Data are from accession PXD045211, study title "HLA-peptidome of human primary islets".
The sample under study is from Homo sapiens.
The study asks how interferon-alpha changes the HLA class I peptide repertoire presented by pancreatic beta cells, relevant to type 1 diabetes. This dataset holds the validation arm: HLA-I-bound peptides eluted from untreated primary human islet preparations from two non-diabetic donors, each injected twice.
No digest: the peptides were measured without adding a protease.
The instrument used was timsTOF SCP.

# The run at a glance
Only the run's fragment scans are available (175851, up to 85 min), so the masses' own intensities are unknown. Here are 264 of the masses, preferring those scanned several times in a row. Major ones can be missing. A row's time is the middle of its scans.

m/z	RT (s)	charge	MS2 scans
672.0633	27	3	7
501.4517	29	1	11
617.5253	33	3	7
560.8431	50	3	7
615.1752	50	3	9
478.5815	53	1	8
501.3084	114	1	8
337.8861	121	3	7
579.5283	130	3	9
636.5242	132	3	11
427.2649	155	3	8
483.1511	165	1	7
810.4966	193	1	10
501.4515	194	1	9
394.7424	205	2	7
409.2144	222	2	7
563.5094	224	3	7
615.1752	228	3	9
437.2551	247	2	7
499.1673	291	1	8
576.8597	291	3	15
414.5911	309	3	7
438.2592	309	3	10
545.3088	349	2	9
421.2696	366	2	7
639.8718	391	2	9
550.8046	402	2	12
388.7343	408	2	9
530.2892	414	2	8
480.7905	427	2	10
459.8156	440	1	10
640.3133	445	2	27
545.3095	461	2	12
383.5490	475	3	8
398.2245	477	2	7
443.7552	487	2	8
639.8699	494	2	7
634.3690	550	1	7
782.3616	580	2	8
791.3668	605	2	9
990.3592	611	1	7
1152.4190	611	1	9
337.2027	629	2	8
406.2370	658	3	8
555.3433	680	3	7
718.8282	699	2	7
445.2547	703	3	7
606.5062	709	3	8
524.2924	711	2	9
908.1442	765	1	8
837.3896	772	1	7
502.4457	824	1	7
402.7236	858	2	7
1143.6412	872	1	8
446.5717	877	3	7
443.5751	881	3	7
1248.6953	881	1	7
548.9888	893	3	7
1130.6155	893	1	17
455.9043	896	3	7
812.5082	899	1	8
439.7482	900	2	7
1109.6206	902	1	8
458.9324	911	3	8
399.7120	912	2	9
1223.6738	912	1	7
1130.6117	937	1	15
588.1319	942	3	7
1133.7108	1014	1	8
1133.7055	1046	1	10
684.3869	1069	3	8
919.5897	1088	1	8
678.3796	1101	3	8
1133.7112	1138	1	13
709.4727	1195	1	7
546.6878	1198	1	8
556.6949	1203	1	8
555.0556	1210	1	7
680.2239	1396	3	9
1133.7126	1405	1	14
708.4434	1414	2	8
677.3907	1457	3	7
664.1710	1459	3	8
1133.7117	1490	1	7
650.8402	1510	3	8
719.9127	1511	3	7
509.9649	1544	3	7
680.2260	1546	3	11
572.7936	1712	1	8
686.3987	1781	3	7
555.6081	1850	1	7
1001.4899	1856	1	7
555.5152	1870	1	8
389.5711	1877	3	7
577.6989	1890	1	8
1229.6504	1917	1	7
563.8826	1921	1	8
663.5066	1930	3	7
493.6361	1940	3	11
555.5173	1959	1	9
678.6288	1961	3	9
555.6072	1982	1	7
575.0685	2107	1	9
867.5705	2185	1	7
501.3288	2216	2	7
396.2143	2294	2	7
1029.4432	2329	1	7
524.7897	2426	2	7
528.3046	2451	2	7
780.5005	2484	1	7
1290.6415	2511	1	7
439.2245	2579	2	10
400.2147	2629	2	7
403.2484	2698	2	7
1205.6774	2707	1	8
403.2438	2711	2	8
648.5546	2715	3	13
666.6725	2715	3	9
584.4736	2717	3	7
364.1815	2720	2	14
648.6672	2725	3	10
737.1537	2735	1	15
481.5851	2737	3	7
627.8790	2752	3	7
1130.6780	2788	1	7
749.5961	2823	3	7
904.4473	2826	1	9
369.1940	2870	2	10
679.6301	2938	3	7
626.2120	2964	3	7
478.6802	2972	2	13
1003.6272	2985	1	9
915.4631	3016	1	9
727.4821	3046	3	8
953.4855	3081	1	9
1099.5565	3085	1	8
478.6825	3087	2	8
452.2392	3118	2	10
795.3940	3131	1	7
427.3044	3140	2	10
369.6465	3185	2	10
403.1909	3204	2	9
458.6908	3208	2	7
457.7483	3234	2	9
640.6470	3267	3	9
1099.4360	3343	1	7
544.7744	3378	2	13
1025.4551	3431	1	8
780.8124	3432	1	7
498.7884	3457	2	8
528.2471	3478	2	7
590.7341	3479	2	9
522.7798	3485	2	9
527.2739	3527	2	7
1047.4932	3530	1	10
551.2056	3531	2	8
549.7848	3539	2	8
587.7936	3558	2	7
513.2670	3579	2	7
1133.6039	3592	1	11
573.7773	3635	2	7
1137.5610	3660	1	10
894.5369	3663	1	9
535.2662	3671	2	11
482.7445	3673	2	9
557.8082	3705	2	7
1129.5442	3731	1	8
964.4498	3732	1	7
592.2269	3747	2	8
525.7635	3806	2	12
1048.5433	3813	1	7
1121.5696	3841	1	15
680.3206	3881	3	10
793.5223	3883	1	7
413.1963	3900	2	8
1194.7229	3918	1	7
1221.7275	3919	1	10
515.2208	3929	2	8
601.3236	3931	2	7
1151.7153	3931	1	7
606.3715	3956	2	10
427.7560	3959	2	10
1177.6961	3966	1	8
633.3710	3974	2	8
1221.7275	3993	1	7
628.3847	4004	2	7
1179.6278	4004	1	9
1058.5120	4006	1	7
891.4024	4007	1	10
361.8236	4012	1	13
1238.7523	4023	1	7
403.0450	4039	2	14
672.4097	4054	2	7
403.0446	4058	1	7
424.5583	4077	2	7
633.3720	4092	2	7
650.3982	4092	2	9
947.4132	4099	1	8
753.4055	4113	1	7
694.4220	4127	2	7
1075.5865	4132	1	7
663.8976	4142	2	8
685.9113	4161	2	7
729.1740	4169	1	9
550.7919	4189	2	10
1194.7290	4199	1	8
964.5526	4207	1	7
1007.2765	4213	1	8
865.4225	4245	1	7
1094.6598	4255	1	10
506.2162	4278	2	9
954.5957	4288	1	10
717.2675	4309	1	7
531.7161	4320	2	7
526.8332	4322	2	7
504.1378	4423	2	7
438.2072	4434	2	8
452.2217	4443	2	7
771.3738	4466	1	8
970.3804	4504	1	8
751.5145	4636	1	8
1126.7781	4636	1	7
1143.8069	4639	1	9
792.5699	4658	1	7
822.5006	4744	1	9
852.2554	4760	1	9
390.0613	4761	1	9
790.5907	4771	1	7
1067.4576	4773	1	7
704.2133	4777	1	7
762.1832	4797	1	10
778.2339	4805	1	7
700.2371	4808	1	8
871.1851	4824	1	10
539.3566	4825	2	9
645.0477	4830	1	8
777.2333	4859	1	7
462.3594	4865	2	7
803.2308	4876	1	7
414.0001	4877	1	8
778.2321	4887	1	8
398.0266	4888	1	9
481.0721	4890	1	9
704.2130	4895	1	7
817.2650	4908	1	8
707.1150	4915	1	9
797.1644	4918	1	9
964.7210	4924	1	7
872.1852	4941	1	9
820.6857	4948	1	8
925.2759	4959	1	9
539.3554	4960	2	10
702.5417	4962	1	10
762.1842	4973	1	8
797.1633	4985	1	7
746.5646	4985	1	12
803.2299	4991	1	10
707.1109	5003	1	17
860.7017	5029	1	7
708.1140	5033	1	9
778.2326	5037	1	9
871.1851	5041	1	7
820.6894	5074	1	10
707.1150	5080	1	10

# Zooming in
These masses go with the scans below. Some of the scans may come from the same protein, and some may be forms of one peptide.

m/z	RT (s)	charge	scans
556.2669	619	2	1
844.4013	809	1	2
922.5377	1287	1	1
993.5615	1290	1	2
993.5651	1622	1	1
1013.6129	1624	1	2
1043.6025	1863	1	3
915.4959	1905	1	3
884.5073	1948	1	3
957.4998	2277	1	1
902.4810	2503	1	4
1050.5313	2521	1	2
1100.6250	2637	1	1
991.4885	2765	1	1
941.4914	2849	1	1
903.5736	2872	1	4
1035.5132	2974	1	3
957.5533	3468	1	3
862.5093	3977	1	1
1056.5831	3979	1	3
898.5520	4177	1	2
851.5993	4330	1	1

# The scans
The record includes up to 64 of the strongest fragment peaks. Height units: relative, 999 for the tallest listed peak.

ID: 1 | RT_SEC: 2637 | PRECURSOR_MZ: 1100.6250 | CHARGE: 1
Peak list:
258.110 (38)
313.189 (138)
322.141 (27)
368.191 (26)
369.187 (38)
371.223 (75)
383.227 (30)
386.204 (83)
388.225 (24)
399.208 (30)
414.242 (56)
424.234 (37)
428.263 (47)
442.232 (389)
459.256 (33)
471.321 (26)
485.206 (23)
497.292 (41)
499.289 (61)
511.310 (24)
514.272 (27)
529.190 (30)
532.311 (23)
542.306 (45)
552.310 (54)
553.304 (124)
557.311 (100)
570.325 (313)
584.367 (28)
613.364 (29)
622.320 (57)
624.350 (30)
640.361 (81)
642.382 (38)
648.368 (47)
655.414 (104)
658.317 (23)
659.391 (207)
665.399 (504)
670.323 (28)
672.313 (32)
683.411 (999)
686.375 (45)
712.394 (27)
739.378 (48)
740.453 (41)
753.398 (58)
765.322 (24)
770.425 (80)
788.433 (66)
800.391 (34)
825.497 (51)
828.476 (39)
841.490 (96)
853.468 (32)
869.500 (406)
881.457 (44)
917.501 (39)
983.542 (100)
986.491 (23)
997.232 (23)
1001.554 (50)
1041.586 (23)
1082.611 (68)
Assigned peaks: 683.411 -> b6, 665.399 -> b6-H2O, 869.500 -> b7, 442.232 -> b4, 570.325 -> b5, 659.391 -> y5, 313.189 -> b3, 553.304 -> b5-NH3, 655.414 -> a6, 557.311 -> int EKLW, 983.542 -> b8, 841.490 -> a7, 386.204 -> int QEK, 770.425 -> y6-H2O, 1082.611 -> parent-H2O, 788.433 -> y6, 499.289 -> int LQEK, 414.242 -> a4, 552.310 -> b5-H2O, 428.263 -> int KLW, 542.306 -> int KLWN, 258.110 -> int QE, 514.272 -> y4-NH3, 368.191 -> int QEK-H2O
Assignment: ALQEKLWNV (prob. 0.99)

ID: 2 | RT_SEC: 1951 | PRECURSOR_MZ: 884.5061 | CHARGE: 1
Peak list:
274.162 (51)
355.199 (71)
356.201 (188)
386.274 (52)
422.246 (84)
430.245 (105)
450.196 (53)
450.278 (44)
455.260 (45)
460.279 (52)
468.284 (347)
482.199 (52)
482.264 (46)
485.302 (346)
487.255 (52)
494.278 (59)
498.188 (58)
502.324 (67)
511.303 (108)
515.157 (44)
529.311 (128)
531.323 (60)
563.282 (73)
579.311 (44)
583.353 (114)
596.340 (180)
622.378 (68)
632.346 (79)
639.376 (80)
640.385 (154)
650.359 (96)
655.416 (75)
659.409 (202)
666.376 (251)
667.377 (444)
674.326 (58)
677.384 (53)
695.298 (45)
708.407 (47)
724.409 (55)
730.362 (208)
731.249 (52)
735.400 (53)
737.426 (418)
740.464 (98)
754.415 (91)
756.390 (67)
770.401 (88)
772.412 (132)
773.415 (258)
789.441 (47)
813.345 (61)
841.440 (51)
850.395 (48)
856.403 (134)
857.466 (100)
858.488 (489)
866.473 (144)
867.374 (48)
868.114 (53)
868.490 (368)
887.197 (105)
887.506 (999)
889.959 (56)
Assigned peaks: 737.426 -> y7, 666.376 -> b6, 356.201 -> y3, 640.385 -> y6, 866.473 -> parent-H2O, 529.311 -> b5, 583.353 -> y5, 511.303 -> b5-H2O, 430.245 -> b4, 422.246 -> int GKVH, 622.378 -> y6-H2O, 735.400 -> b7-H2O, 274.162 -> a3, 455.260 -> y4
Assignment: FPGKVHSL (prob. 0.99)

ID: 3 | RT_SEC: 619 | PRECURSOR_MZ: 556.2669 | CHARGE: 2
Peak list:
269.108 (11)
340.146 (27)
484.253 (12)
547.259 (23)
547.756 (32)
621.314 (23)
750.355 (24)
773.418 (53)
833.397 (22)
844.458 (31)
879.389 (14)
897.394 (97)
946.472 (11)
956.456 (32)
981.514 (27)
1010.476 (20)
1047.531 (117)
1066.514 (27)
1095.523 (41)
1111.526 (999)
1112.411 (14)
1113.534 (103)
Assigned peaks: 1111.526 -> parent, 897.394 -> y7, 547.756 -> parent-NH3 2+, 956.456 -> b8, 750.355 -> y6, 621.314 -> y5, 547.259 -> parent-H2O 2+, 833.397 -> y7-CH4SO, 1010.476 -> y8, 879.389 -> y7-H2O, 484.253 -> y4, 946.472 -> y8-CH4SO
Assignment: TIM(ox)EHTLNH (prob. 0.99)

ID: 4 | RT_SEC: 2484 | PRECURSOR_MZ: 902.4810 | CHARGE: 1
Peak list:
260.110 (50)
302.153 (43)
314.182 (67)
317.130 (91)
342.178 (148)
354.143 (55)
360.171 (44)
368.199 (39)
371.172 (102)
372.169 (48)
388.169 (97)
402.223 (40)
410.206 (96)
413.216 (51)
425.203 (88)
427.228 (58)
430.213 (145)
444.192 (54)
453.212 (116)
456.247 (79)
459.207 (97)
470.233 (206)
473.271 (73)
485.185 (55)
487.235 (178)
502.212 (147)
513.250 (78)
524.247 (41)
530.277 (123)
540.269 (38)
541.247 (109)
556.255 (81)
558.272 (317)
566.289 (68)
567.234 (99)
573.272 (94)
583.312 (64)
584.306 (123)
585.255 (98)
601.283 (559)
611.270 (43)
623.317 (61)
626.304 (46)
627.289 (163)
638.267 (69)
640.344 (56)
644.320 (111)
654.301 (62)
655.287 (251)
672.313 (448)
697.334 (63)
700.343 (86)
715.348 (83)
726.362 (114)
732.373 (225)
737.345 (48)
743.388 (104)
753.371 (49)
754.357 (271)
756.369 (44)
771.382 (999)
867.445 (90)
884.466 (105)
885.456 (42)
Assigned peaks: 771.382 -> b8, 672.313 -> b7, 558.272 -> b6, 754.357 -> b8-NH3, 655.287 -> b7-NH3, 732.373 -> y7, 487.235 -> b5, 342.178 -> int GANV, 430.213 -> b4, 530.277 -> a6, 584.306 -> y6-NH3, 644.320 -> a7, 541.247 -> b6-NH3, 884.466 -> parent-H2O, 743.388 -> a8, 371.172 -> int QGAN, 388.169 -> int MQGA, 317.130 -> int MQG, 715.348 -> y7-NH3, 456.247 -> y5-NH3, 473.271 -> y5, 654.301 -> b7-H2O, 260.110 -> int MQ, 753.371 -> b8-H2O, 372.169 -> int QGAN iso1, 302.153 -> b3, 885.456 -> parent-NH3, 402.223 -> a4
Assignment: AVMQGANVL (prob. 0.99)

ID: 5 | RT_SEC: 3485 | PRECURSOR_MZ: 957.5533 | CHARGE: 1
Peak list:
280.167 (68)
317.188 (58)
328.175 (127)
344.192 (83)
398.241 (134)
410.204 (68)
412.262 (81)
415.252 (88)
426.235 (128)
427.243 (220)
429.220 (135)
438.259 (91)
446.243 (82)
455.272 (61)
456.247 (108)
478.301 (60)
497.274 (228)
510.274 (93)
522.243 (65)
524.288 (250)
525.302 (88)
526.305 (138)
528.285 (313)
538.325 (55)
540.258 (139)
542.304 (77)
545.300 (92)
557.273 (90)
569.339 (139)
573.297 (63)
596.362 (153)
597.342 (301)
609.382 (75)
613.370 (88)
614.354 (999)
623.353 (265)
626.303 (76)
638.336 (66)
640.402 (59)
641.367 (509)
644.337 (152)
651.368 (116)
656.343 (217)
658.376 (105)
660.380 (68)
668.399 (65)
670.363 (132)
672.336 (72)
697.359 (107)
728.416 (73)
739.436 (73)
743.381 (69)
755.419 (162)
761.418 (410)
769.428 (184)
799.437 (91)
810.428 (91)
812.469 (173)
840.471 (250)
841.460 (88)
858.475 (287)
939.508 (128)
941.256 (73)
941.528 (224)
Assigned peaks: 614.354 -> y6, 641.367 -> b6, 761.418 -> y7, 528.285 -> b5, 858.475 -> y8, 623.353 -> b6-H2O, 840.471 -> b8, 497.274 -> int PSIQA, 769.428 -> b7, 812.469 -> a8, 429.220 -> int PFPS, 670.363 -> int PFPSIQ, 426.235 -> int PSIQ, 510.274 -> b5-H2O, 613.370 -> a6, 841.460 -> y8-NH3, 344.192 -> b3, 412.262 -> y4-H2O, 542.304 -> int PFPSI, 317.188 -> y3
Assignment: VPFPSIQAV (prob. 0.99)

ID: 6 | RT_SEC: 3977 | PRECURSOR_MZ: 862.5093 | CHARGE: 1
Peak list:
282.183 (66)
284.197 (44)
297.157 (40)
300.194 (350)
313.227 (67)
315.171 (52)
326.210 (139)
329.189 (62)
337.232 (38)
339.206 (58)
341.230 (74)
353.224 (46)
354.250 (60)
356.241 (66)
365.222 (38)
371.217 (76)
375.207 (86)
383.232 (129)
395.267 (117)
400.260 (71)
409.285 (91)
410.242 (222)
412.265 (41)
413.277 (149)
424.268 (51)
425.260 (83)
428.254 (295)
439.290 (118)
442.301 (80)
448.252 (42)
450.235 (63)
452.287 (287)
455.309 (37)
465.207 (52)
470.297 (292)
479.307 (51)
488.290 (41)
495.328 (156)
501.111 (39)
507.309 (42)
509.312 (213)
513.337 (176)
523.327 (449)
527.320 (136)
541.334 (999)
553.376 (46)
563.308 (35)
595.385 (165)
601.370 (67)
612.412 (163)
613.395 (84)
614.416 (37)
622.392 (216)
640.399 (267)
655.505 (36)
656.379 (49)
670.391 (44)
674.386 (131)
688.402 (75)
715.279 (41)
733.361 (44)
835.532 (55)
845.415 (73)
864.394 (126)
Assigned peaks: 541.334 -> b6, 523.327 -> b6-H2O, 300.194 -> b3, 470.297 -> b5, 452.287 -> b5-H2O, 640.399 -> b7, 622.392 -> b7-H2O, 513.337 -> a6, 612.412 -> a7, 413.277 -> b4, 395.267 -> b4-H2O, 375.207 -> y4-H2O, 442.301 -> a5, 450.235 -> y5, 284.197 -> int LLG, 563.308 -> y6
Assignment: SVLLGAVFG (prob. 0.95)

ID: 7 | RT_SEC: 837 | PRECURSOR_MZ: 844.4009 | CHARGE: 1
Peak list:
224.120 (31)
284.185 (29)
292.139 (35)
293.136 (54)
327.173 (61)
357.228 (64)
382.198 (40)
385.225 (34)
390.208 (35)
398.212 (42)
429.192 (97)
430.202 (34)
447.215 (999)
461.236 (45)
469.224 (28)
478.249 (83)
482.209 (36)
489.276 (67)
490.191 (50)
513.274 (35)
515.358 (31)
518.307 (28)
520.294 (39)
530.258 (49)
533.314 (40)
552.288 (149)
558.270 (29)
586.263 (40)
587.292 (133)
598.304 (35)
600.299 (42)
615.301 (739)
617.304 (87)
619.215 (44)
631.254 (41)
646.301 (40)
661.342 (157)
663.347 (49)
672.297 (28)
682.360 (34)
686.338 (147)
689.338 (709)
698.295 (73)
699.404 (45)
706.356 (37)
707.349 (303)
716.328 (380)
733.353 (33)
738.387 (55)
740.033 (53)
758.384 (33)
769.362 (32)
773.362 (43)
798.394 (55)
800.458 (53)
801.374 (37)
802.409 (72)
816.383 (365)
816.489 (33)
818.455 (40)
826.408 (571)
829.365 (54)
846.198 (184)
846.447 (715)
Assigned peaks: 447.215 -> y4, 615.301 -> y6, 689.338 -> b8, 826.408 -> parent-H2O, 661.342 -> a8, 552.288 -> b7, 686.338 -> y7, 327.173 -> b4, 293.136 -> y2, 773.362 -> y8, 398.212 -> b5, 292.139 -> int PGH
Assignment: ASAPAPGHH (prob. 0.90)

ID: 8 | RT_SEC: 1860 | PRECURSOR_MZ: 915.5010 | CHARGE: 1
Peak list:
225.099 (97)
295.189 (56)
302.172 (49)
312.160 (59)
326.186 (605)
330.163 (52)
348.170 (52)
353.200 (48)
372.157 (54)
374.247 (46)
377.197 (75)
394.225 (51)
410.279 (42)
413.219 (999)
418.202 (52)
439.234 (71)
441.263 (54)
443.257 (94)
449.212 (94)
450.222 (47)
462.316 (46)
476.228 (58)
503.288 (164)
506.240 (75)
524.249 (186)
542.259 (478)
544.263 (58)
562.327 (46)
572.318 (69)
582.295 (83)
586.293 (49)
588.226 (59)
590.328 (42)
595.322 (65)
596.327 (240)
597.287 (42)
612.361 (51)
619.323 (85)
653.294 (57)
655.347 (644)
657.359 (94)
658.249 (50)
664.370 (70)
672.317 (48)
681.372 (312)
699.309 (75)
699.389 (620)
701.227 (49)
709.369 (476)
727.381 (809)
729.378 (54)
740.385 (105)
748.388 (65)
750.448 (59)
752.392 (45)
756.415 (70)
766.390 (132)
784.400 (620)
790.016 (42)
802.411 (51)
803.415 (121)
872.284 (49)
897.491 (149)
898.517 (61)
Assigned peaks: 413.219 -> y4, 727.381 -> b6, 655.347 -> y6, 699.389 -> a6, 784.400 -> b7, 326.186 -> y3, 542.259 -> y5, 709.369 -> b6-H2O, 524.249 -> y5-H2O, 503.288 -> b4, 897.491 -> parent-H2O, 766.390 -> b7-H2O, 225.099 -> int SH, 756.415 -> a7, 572.318 -> b5-H2O, 312.160 -> int LES-H2O, 330.163 -> int LES, 802.411 -> y7, 562.327 -> a5, 374.247 -> b3, 590.328 -> b5
Assignment: IFLESHGI (prob. 0.99)

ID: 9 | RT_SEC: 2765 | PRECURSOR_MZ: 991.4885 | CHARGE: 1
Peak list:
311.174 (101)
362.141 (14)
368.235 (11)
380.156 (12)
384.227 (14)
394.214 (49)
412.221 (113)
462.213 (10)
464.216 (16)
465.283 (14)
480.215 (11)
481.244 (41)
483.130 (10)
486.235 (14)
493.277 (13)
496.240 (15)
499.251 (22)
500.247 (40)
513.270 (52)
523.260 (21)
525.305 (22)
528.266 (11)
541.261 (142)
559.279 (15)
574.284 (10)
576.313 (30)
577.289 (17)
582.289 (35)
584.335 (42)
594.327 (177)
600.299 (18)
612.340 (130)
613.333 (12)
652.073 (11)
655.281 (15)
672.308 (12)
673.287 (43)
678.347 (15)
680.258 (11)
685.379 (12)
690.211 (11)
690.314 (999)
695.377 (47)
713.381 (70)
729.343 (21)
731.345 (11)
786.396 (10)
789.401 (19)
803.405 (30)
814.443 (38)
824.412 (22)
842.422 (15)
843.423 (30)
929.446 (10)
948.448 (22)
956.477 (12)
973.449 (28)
Assigned peaks: 690.314 -> y6, 594.327 -> b6-H2O, 541.261 -> int PNVTE, 612.340 -> b6, 412.221 -> int SIPN, 311.174 -> int PNV, 713.381 -> b7, 513.270 -> b5, 695.377 -> b7-H2O, 673.287 -> y6-NH3, 584.335 -> a6, 814.443 -> a8, 803.405 -> y7, 973.449 -> parent-H2O, 824.412 -> b8-H2O, 842.422 -> b8, 496.240 -> b5-NH3, 362.141 -> y3-H2O, 672.308 -> y6-H2O, 613.333 -> b6 iso1, 380.156 -> y3, 786.396 -> y7-NH3
Assignment: TSIPNVTEM (prob. 0.99)

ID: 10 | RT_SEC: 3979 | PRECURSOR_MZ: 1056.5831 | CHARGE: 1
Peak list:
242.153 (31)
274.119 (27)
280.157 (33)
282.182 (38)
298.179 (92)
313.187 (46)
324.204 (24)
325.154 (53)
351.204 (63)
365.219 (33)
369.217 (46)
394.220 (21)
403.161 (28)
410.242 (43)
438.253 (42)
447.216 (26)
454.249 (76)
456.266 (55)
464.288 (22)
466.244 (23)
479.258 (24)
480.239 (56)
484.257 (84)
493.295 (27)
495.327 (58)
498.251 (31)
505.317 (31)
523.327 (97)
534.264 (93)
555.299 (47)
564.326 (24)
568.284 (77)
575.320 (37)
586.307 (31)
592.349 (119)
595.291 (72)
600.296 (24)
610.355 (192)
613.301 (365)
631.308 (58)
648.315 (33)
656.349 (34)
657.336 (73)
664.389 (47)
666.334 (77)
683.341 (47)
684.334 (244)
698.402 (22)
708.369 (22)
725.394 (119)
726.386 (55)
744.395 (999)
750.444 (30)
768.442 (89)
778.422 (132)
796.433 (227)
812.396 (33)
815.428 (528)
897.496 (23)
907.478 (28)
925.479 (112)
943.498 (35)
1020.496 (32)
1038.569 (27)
Assigned peaks: 744.395 -> y6, 815.428 -> y7, 613.301 -> int PLSWE, 796.433 -> b7, 610.355 -> b6, 778.422 -> b7-H2O, 592.349 -> b6-H2O, 925.479 -> b8, 523.327 -> b5, 534.264 -> y4, 298.179 -> int PLS, 768.442 -> a7, 484.257 -> int PLSW, 495.327 -> a5, 726.386 -> y6-H2O, 369.217 -> int APLS, 313.187 -> b3, 410.242 -> b4, 282.182 -> int APL, 943.498 -> y8, 242.153 -> b2, 505.317 -> b5-H2O, 907.478 -> b8-H2O, 403.161 -> int SWE, 1038.569 -> parent-H2O, 274.119 -> int SW, 447.216 -> y3, 897.496 -> a8
Assignment: IQAPLSWEL (prob. 0.99)

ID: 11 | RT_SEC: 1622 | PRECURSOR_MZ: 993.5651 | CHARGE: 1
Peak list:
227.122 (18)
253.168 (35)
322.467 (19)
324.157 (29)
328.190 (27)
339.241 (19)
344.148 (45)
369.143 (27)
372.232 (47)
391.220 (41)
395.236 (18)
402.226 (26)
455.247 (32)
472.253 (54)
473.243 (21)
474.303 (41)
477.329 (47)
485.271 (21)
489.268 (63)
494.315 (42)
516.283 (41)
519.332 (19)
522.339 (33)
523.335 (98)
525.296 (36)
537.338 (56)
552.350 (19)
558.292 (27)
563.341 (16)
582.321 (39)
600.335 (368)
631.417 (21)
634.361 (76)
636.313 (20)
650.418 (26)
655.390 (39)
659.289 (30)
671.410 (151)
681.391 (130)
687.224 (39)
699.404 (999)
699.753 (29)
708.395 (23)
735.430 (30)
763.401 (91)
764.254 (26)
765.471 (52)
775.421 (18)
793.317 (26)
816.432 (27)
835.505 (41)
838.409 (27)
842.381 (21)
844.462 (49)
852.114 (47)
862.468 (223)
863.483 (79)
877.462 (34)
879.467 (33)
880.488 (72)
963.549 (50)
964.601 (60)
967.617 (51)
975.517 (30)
Assigned peaks: 699.404 -> b6, 600.335 -> b5, 862.468 -> b7, 671.410 -> a6, 681.391 -> b6-H2O, 863.483 -> y7-NH3, 880.488 -> y7, 472.253 -> b4, 765.471 -> y6, 844.462 -> b7-H2O, 372.232 -> int DKK, 344.148 -> b3, 582.321 -> b5-H2O, 522.339 -> y4, 975.517 -> parent-H2O, 650.418 -> y5, 519.332 -> int KKVY
Assignment: LDDKKVYL (prob. 0.99)

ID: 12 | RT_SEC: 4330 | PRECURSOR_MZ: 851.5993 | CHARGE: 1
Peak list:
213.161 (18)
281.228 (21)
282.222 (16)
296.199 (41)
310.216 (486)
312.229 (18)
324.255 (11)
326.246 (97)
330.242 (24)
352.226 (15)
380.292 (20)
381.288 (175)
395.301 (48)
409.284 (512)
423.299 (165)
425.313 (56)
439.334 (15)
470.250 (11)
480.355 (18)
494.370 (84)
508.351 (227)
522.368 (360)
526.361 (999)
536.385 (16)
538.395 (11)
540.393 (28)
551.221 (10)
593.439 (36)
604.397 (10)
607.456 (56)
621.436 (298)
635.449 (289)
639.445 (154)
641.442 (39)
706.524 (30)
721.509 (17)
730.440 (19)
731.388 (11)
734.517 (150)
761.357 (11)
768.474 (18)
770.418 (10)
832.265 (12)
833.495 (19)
Assigned peaks: 526.361 -> y5, 409.284 -> int VIPV, 310.216 -> int VIP, 522.368 -> b5, 621.436 -> b6, 423.299 -> b4, 639.445 -> y6, 326.246 -> b3, 494.370 -> a5, 395.301 -> a4, 296.199 -> int PVV, 593.439 -> a6, 330.242 -> y3, 312.229 -> y3-H2O, 213.161 -> b2
Assignment: LVIPVVVL (prob. 0.99)

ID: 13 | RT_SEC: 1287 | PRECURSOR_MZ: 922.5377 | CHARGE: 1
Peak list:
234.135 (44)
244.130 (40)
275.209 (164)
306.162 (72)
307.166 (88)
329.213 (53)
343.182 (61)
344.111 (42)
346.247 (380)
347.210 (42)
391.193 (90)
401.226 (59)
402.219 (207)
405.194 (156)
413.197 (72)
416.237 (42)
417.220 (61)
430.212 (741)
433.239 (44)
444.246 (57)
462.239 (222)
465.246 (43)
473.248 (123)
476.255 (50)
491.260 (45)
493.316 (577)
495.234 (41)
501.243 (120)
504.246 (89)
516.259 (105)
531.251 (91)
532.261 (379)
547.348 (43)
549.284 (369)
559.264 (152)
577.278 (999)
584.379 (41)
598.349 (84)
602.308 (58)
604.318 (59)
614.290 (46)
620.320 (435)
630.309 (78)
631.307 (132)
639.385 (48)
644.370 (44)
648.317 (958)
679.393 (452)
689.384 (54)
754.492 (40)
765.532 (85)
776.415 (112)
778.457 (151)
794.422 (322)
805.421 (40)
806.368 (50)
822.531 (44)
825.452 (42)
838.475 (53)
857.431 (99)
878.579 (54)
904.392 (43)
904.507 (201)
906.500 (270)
Assigned peaks: 577.278 -> b5, 648.317 -> b6, 430.212 -> b4, 493.316 -> y4, 679.393 -> y5, 620.320 -> a6, 346.247 -> y3, 549.284 -> a5, 402.219 -> a4, 904.507 -> parent-H2O, 275.209 -> y2, 405.194 -> int WFA, 559.264 -> b5-H2O, 778.457 -> y6, 776.415 -> b7, 630.309 -> b6-H2O, 343.182 -> int GVW, 347.210 -> int FAK, 244.130 -> b3
Assignment: SGVWFAKK (prob. 0.90)

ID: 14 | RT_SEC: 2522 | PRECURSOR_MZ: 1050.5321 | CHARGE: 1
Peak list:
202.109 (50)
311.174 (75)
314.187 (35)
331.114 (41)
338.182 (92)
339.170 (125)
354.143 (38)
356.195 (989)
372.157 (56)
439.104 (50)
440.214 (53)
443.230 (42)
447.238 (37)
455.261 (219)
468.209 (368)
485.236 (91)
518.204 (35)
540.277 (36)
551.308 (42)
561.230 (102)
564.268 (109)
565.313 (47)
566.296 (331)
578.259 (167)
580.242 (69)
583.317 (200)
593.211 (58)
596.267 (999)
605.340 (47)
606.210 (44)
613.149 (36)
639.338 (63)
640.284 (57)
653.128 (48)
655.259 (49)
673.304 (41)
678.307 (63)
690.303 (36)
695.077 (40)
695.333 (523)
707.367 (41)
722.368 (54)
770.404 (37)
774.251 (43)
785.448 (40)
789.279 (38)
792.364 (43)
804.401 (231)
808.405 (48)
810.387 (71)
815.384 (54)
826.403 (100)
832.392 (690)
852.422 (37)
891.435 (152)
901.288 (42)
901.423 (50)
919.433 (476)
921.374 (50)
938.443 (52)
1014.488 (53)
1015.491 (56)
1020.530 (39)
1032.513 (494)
Assigned peaks: 596.267 -> b5, 356.195 -> y3, 832.392 -> b7, 695.333 -> b6, 1032.513 -> parent-H2O, 919.433 -> b8, 468.209 -> b4, 566.296 -> y5-NH3, 804.401 -> a7, 455.261 -> y4, 583.317 -> y5, 578.259 -> b5-H2O, 891.435 -> a8, 339.170 -> b3, 826.403 -> y7, 338.182 -> y3-H2O, 485.236 -> int LNEQ, 311.174 -> a3, 678.307 -> b6-NH3, 372.157 -> int NEQ, 815.384 -> b7-NH3, 440.214 -> a4, 901.423 -> b8-H2O, 808.405 -> y7-H2O, 565.313 -> y5-H2O, 354.143 -> int NEQ-H2O
Assignment: (pyro)-QLNEQVHSL (prob. 0.99)

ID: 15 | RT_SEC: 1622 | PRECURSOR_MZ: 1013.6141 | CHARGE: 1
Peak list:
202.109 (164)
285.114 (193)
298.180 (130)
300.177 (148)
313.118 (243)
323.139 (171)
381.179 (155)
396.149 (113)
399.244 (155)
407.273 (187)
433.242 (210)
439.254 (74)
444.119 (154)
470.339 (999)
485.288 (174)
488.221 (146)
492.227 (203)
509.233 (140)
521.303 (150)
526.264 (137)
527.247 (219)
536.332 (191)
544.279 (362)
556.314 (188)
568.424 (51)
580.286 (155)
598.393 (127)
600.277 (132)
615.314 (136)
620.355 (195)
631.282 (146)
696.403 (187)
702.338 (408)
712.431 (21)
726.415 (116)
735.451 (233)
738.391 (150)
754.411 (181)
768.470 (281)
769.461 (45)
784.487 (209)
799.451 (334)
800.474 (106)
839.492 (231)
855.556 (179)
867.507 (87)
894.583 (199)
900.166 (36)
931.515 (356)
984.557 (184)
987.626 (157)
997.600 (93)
Assigned peaks: 470.339 -> y4, 544.279 -> b5, 799.451 -> y7, 839.492 -> a8, 527.247 -> b5-NH3, 754.411 -> b7, 526.264 -> b5-H2O, 598.393 -> y5, 726.415 -> a7, 867.507 -> b8, 712.431 -> y6
Assignment: TLSNQPLLK (prob. 0.99)

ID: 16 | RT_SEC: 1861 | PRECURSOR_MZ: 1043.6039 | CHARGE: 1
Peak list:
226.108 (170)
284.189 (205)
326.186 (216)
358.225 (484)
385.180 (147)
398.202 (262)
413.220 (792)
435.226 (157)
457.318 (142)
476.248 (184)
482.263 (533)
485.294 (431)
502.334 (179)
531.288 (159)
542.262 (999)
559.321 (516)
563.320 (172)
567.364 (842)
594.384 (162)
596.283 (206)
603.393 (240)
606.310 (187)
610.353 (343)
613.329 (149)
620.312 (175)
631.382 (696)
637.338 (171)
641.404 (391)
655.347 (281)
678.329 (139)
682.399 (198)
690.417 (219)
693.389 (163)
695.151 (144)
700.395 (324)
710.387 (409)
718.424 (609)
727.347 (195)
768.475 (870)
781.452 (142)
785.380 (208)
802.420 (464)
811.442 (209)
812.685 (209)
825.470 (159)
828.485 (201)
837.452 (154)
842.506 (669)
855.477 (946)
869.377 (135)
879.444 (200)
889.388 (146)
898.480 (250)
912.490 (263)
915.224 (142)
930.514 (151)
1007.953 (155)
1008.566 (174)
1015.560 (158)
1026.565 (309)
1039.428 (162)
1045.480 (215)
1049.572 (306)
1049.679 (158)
Against scan 8, this peptide measures about 128.10 Da heavier. Shared peaks include that scan's y3, y4, y5, y6 and y7. Shifted by that mass: scan 8's b4 to 631.382 (b5 here), b5 to 718.424 (b6 here), b6 to 855.477 (b7 here), b7 to 912.490 (b8 here).
Assigned peaks: 542.262 -> y5, 855.477 -> b7, 413.220 -> y4, 631.382 -> b5, 718.424 -> b6, 802.420 -> y7, 700.395 -> b6-H2O, 1026.565 -> parent-NH3, 655.347 -> y6, 912.490 -> b8, 603.393 -> a5, 690.417 -> a6, 326.186 -> y3, 502.334 -> b4, 637.338 -> y6-H2O, 837.452 -> b7-H2O
Assignment: KIFLESHGI (prob. 0.98)

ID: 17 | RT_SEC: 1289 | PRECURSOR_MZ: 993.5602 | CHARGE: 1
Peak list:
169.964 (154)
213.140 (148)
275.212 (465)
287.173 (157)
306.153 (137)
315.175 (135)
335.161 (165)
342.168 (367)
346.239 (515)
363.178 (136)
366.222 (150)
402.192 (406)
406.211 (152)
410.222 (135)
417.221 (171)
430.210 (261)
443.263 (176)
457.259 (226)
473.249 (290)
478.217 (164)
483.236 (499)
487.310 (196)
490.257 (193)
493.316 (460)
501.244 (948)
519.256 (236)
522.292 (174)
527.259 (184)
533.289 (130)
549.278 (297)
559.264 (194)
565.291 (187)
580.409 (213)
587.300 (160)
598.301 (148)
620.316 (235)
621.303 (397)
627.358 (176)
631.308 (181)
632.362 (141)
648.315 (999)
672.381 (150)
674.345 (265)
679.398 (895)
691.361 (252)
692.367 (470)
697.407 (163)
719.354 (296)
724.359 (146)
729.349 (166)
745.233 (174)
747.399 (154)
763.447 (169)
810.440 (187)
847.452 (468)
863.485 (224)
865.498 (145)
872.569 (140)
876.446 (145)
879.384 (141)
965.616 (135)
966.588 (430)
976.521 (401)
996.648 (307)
Against scan 13, this peptide measures about 71.02 Da heavier. Recurring here: that scan's y2, y3, y4 and y5. Moved by the same mass: that scan's b4 to 501.244 (b5 here), b5 to 648.315 (b6 here), b6 to 719.354 (b7 here), b7 to 847.452 (b8 here).
Assigned peaks: 648.315 -> b6, 501.244 -> b5, 679.398 -> y5, 346.239 -> y3, 483.236 -> b5-H2O, 847.452 -> b8, 275.212 -> y2, 493.316 -> y4, 976.521 -> parent-NH3, 719.354 -> b7, 473.249 -> a5, 430.210 -> int SGVW, 691.361 -> a7, 620.316 -> a6, 287.173 -> a4, 315.175 -> b4, 533.289 -> int WFAK
Assignment: ASGVWFAKK (prob. 0.99)

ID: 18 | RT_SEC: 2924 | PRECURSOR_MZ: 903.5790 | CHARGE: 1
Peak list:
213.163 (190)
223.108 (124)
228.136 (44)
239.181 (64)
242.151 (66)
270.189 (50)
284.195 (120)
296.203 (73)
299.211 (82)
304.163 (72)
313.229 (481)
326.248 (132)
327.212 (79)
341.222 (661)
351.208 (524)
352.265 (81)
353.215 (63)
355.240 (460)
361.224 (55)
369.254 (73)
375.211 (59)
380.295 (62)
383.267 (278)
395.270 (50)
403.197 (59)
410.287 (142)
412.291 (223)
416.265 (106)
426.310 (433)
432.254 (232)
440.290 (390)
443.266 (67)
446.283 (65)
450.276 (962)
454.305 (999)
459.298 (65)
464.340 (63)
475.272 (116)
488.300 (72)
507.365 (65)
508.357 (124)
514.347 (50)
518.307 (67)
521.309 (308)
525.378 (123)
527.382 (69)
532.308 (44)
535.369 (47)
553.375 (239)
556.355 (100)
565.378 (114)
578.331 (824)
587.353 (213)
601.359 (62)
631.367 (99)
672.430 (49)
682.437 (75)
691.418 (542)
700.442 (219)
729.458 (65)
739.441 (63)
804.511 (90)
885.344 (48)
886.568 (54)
Assigned peaks: 454.305 -> b5, 450.276 -> y4, 578.331 -> y6, 341.222 -> int LGAV, 691.418 -> y7, 351.208 -> y3, 355.240 -> int LLGA, 426.310 -> a5, 521.309 -> y5, 383.267 -> b4, 553.375 -> b6, 700.442 -> b7, 213.163 -> b2, 326.248 -> b3, 525.378 -> a6, 284.195 -> int LLG, 804.511 -> y8, 682.437 -> b7-H2O, 304.163 -> int VFG, 242.151 -> int LGA, 739.441 -> b8-H2O, 375.211 -> int GAVF, 886.568 -> parent-NH3, 535.369 -> b6-H2O, 228.136 -> int GAV
Assignment: VLLGAVFGK (prob. 0.99)

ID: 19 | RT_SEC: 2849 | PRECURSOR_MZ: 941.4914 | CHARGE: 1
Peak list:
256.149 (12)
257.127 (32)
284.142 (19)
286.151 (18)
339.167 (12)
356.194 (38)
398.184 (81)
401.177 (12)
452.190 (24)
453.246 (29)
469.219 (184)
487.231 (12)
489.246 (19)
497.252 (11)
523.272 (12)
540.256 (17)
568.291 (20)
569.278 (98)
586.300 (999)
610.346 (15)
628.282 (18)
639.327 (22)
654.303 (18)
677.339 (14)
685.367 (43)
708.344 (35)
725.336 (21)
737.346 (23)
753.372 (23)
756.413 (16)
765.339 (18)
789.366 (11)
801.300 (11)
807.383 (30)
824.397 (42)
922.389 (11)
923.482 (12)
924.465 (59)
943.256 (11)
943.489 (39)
Assigned peaks: 586.300 -> y5, 469.219 -> int PWNA, 569.278 -> y5-NH3, 398.184 -> int PWN, 924.465 -> parent-NH3, 685.367 -> y6, 824.397 -> b8, 356.194 -> b4, 257.127 -> b3, 807.383 -> b8-NH3, 453.246 -> b5, 753.372 -> b7, 639.327 -> b6, 284.142 -> int PW, 489.246 -> y4, 756.413 -> y7, 256.149 -> int PW-CO, 339.167 -> b4-NH3, 923.482 -> parent-H2O, 497.252 -> int VPWN
Assignment: GQAVPWNAV (prob. 0.99)

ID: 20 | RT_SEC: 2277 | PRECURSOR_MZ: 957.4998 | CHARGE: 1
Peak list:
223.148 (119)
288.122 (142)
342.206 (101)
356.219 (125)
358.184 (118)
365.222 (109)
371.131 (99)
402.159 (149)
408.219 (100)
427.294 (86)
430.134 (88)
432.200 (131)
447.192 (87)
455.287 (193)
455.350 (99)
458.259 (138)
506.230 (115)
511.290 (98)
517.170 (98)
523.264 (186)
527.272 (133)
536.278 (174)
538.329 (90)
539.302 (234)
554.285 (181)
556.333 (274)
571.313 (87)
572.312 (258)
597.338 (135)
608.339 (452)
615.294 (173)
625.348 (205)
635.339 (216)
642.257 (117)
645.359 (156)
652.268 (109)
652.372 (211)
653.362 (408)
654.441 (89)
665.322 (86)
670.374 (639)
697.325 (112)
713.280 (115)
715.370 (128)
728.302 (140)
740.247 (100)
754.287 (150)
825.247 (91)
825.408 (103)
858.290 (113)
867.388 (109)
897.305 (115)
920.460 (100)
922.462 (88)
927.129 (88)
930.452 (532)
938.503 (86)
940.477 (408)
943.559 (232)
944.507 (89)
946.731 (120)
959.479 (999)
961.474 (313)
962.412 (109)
Assigned peaks: 670.374 -> b6, 940.477 -> parent-NH3, 653.362 -> b6-NH3, 556.333 -> b5, 652.372 -> b6-H2O, 455.287 -> b4, 402.159 -> y4, 288.122 -> y3, 715.370 -> y7, 356.219 -> b3, 342.206 -> int EIV, 538.329 -> b5-H2O, 427.294 -> a4
Assignment: LEIVTNPDG (prob. 0.85); alternatively IELVTNPDG (prob. 0.10)
The I/L forms fit the peaks equally well.

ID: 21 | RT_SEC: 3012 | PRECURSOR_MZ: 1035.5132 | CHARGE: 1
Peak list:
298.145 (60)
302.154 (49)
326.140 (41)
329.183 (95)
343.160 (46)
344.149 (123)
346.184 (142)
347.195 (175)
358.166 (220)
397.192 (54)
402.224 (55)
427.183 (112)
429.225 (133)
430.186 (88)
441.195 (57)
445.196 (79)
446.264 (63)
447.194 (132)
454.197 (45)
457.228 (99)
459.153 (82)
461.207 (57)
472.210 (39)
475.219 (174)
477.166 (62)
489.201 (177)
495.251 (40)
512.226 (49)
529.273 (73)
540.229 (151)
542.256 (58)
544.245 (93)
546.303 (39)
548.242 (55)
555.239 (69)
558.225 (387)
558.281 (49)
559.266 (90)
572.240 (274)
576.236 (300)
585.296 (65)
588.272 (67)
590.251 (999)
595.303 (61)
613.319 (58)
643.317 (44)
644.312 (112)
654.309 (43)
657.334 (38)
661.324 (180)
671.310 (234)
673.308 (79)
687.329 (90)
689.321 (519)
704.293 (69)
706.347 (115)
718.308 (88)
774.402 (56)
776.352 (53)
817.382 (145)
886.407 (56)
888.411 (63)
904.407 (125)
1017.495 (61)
Assigned peaks: 590.251 -> b5, 689.321 -> b6, 572.240 -> b5-H2O, 671.310 -> b6-H2O, 358.166 -> int IED, 661.324 -> a6, 489.201 -> int MIED, 347.195 -> y3, 475.219 -> b4, 817.382 -> b7, 346.184 -> b3, 904.407 -> b8, 344.149 -> int EDV, 457.228 -> int IEDV, 329.183 -> y3-H2O, 673.308 -> y6-NH3, 446.264 -> y4, 1017.495 -> parent-H2O, 886.407 -> b8-H2O, 343.160 -> int DVQ, 326.140 -> int EDV-H2O, 472.210 -> int EDVQ
Assignment: TMIEDVQSL (prob. 0.99)

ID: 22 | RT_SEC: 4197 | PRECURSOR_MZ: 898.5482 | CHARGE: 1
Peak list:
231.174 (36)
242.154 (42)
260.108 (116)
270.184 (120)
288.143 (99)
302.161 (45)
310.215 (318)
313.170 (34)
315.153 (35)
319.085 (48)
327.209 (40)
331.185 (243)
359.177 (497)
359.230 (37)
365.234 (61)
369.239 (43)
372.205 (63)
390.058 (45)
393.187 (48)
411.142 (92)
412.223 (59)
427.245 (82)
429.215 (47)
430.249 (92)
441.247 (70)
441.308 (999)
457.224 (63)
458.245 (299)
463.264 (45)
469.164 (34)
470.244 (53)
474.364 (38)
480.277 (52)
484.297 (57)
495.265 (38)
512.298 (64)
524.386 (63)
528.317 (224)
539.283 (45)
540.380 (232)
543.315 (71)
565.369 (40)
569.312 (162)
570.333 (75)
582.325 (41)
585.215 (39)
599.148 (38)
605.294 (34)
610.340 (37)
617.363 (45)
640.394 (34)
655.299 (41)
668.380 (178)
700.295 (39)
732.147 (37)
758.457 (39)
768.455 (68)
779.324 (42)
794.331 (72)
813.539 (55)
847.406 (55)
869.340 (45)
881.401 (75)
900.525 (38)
Assigned peaks: 441.308 -> y4, 359.177 -> b4, 310.215 -> int VPI, 458.245 -> b5, 331.185 -> a4, 540.380 -> y5, 668.380 -> b7, 270.184 -> int AVV, 260.108 -> b3, 430.249 -> a5, 231.174 -> y2, 640.394 -> a7
Assignment: GMAVVPIVI (prob. 0.98)

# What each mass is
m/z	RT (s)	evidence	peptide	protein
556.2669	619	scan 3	TIM(ox)EHTLNH	CPA1 (or a close relative)
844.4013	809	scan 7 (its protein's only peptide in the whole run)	ASAPAPGHH	ATP5MJ (rests on one peptide)
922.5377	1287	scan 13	SGVWFAKK	CPA1
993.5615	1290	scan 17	ASGVWFAKK	CPA1
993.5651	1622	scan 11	LDDKKVYL	CCDC93
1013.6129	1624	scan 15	TLSNQPLLK	CCAR2
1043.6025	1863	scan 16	KIFLESHGI	CPA1
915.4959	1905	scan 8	IFLESHGI	CPA1
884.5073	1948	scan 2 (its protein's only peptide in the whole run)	FPGKVHSL	WDR6 (rests on one peptide)
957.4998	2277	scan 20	LEIVTNPDG	CPA1 (or a close relative)
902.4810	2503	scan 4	AVMQGANVL	DAZAP2
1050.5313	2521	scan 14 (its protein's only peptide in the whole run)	(pyro)-QLNEQVHSL	MAPRE2 (rests on one peptide)
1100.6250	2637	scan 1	ALQEKLWNV	INTS4
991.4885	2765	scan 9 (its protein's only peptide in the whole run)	TSIPNVTEM	ITGA2 (rests on one peptide)
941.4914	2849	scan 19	GQAVPWNAV	CCAR2
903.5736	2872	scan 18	VLLGAVFGK	CPA1
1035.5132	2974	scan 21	TMIEDVQSL	CPA1
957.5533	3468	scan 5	VPFPSIQAV	CPA1
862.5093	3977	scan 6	SVLLGAVFG	CPA1
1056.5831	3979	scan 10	IQAPLSWEL	TMT1A
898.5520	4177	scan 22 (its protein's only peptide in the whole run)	GMAVVPIVI	CACFD1 (rests on one peptide)
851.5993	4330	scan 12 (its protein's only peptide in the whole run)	LVIPVVVL	PAM (rests on one peptide)

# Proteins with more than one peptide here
- Scans 3, 5, 6, 8, 13, 16, 17, 18, 20 and 21: 10 peptides of Carboxypeptidase A1 (CPA1, P15085). These scans cover residues 8-17, 67-84, 88-96, 187-195, 217-225 and 409-417 of its 419 residues. 2 of the peptides could also come from a close relative.
- Scans 15 and 19: 2 peptides of Cell cycle and apoptosis regulator protein 2 (CCAR2, Q8N163). These scans cover residues 103-111 and 115-123 of its 923 residues.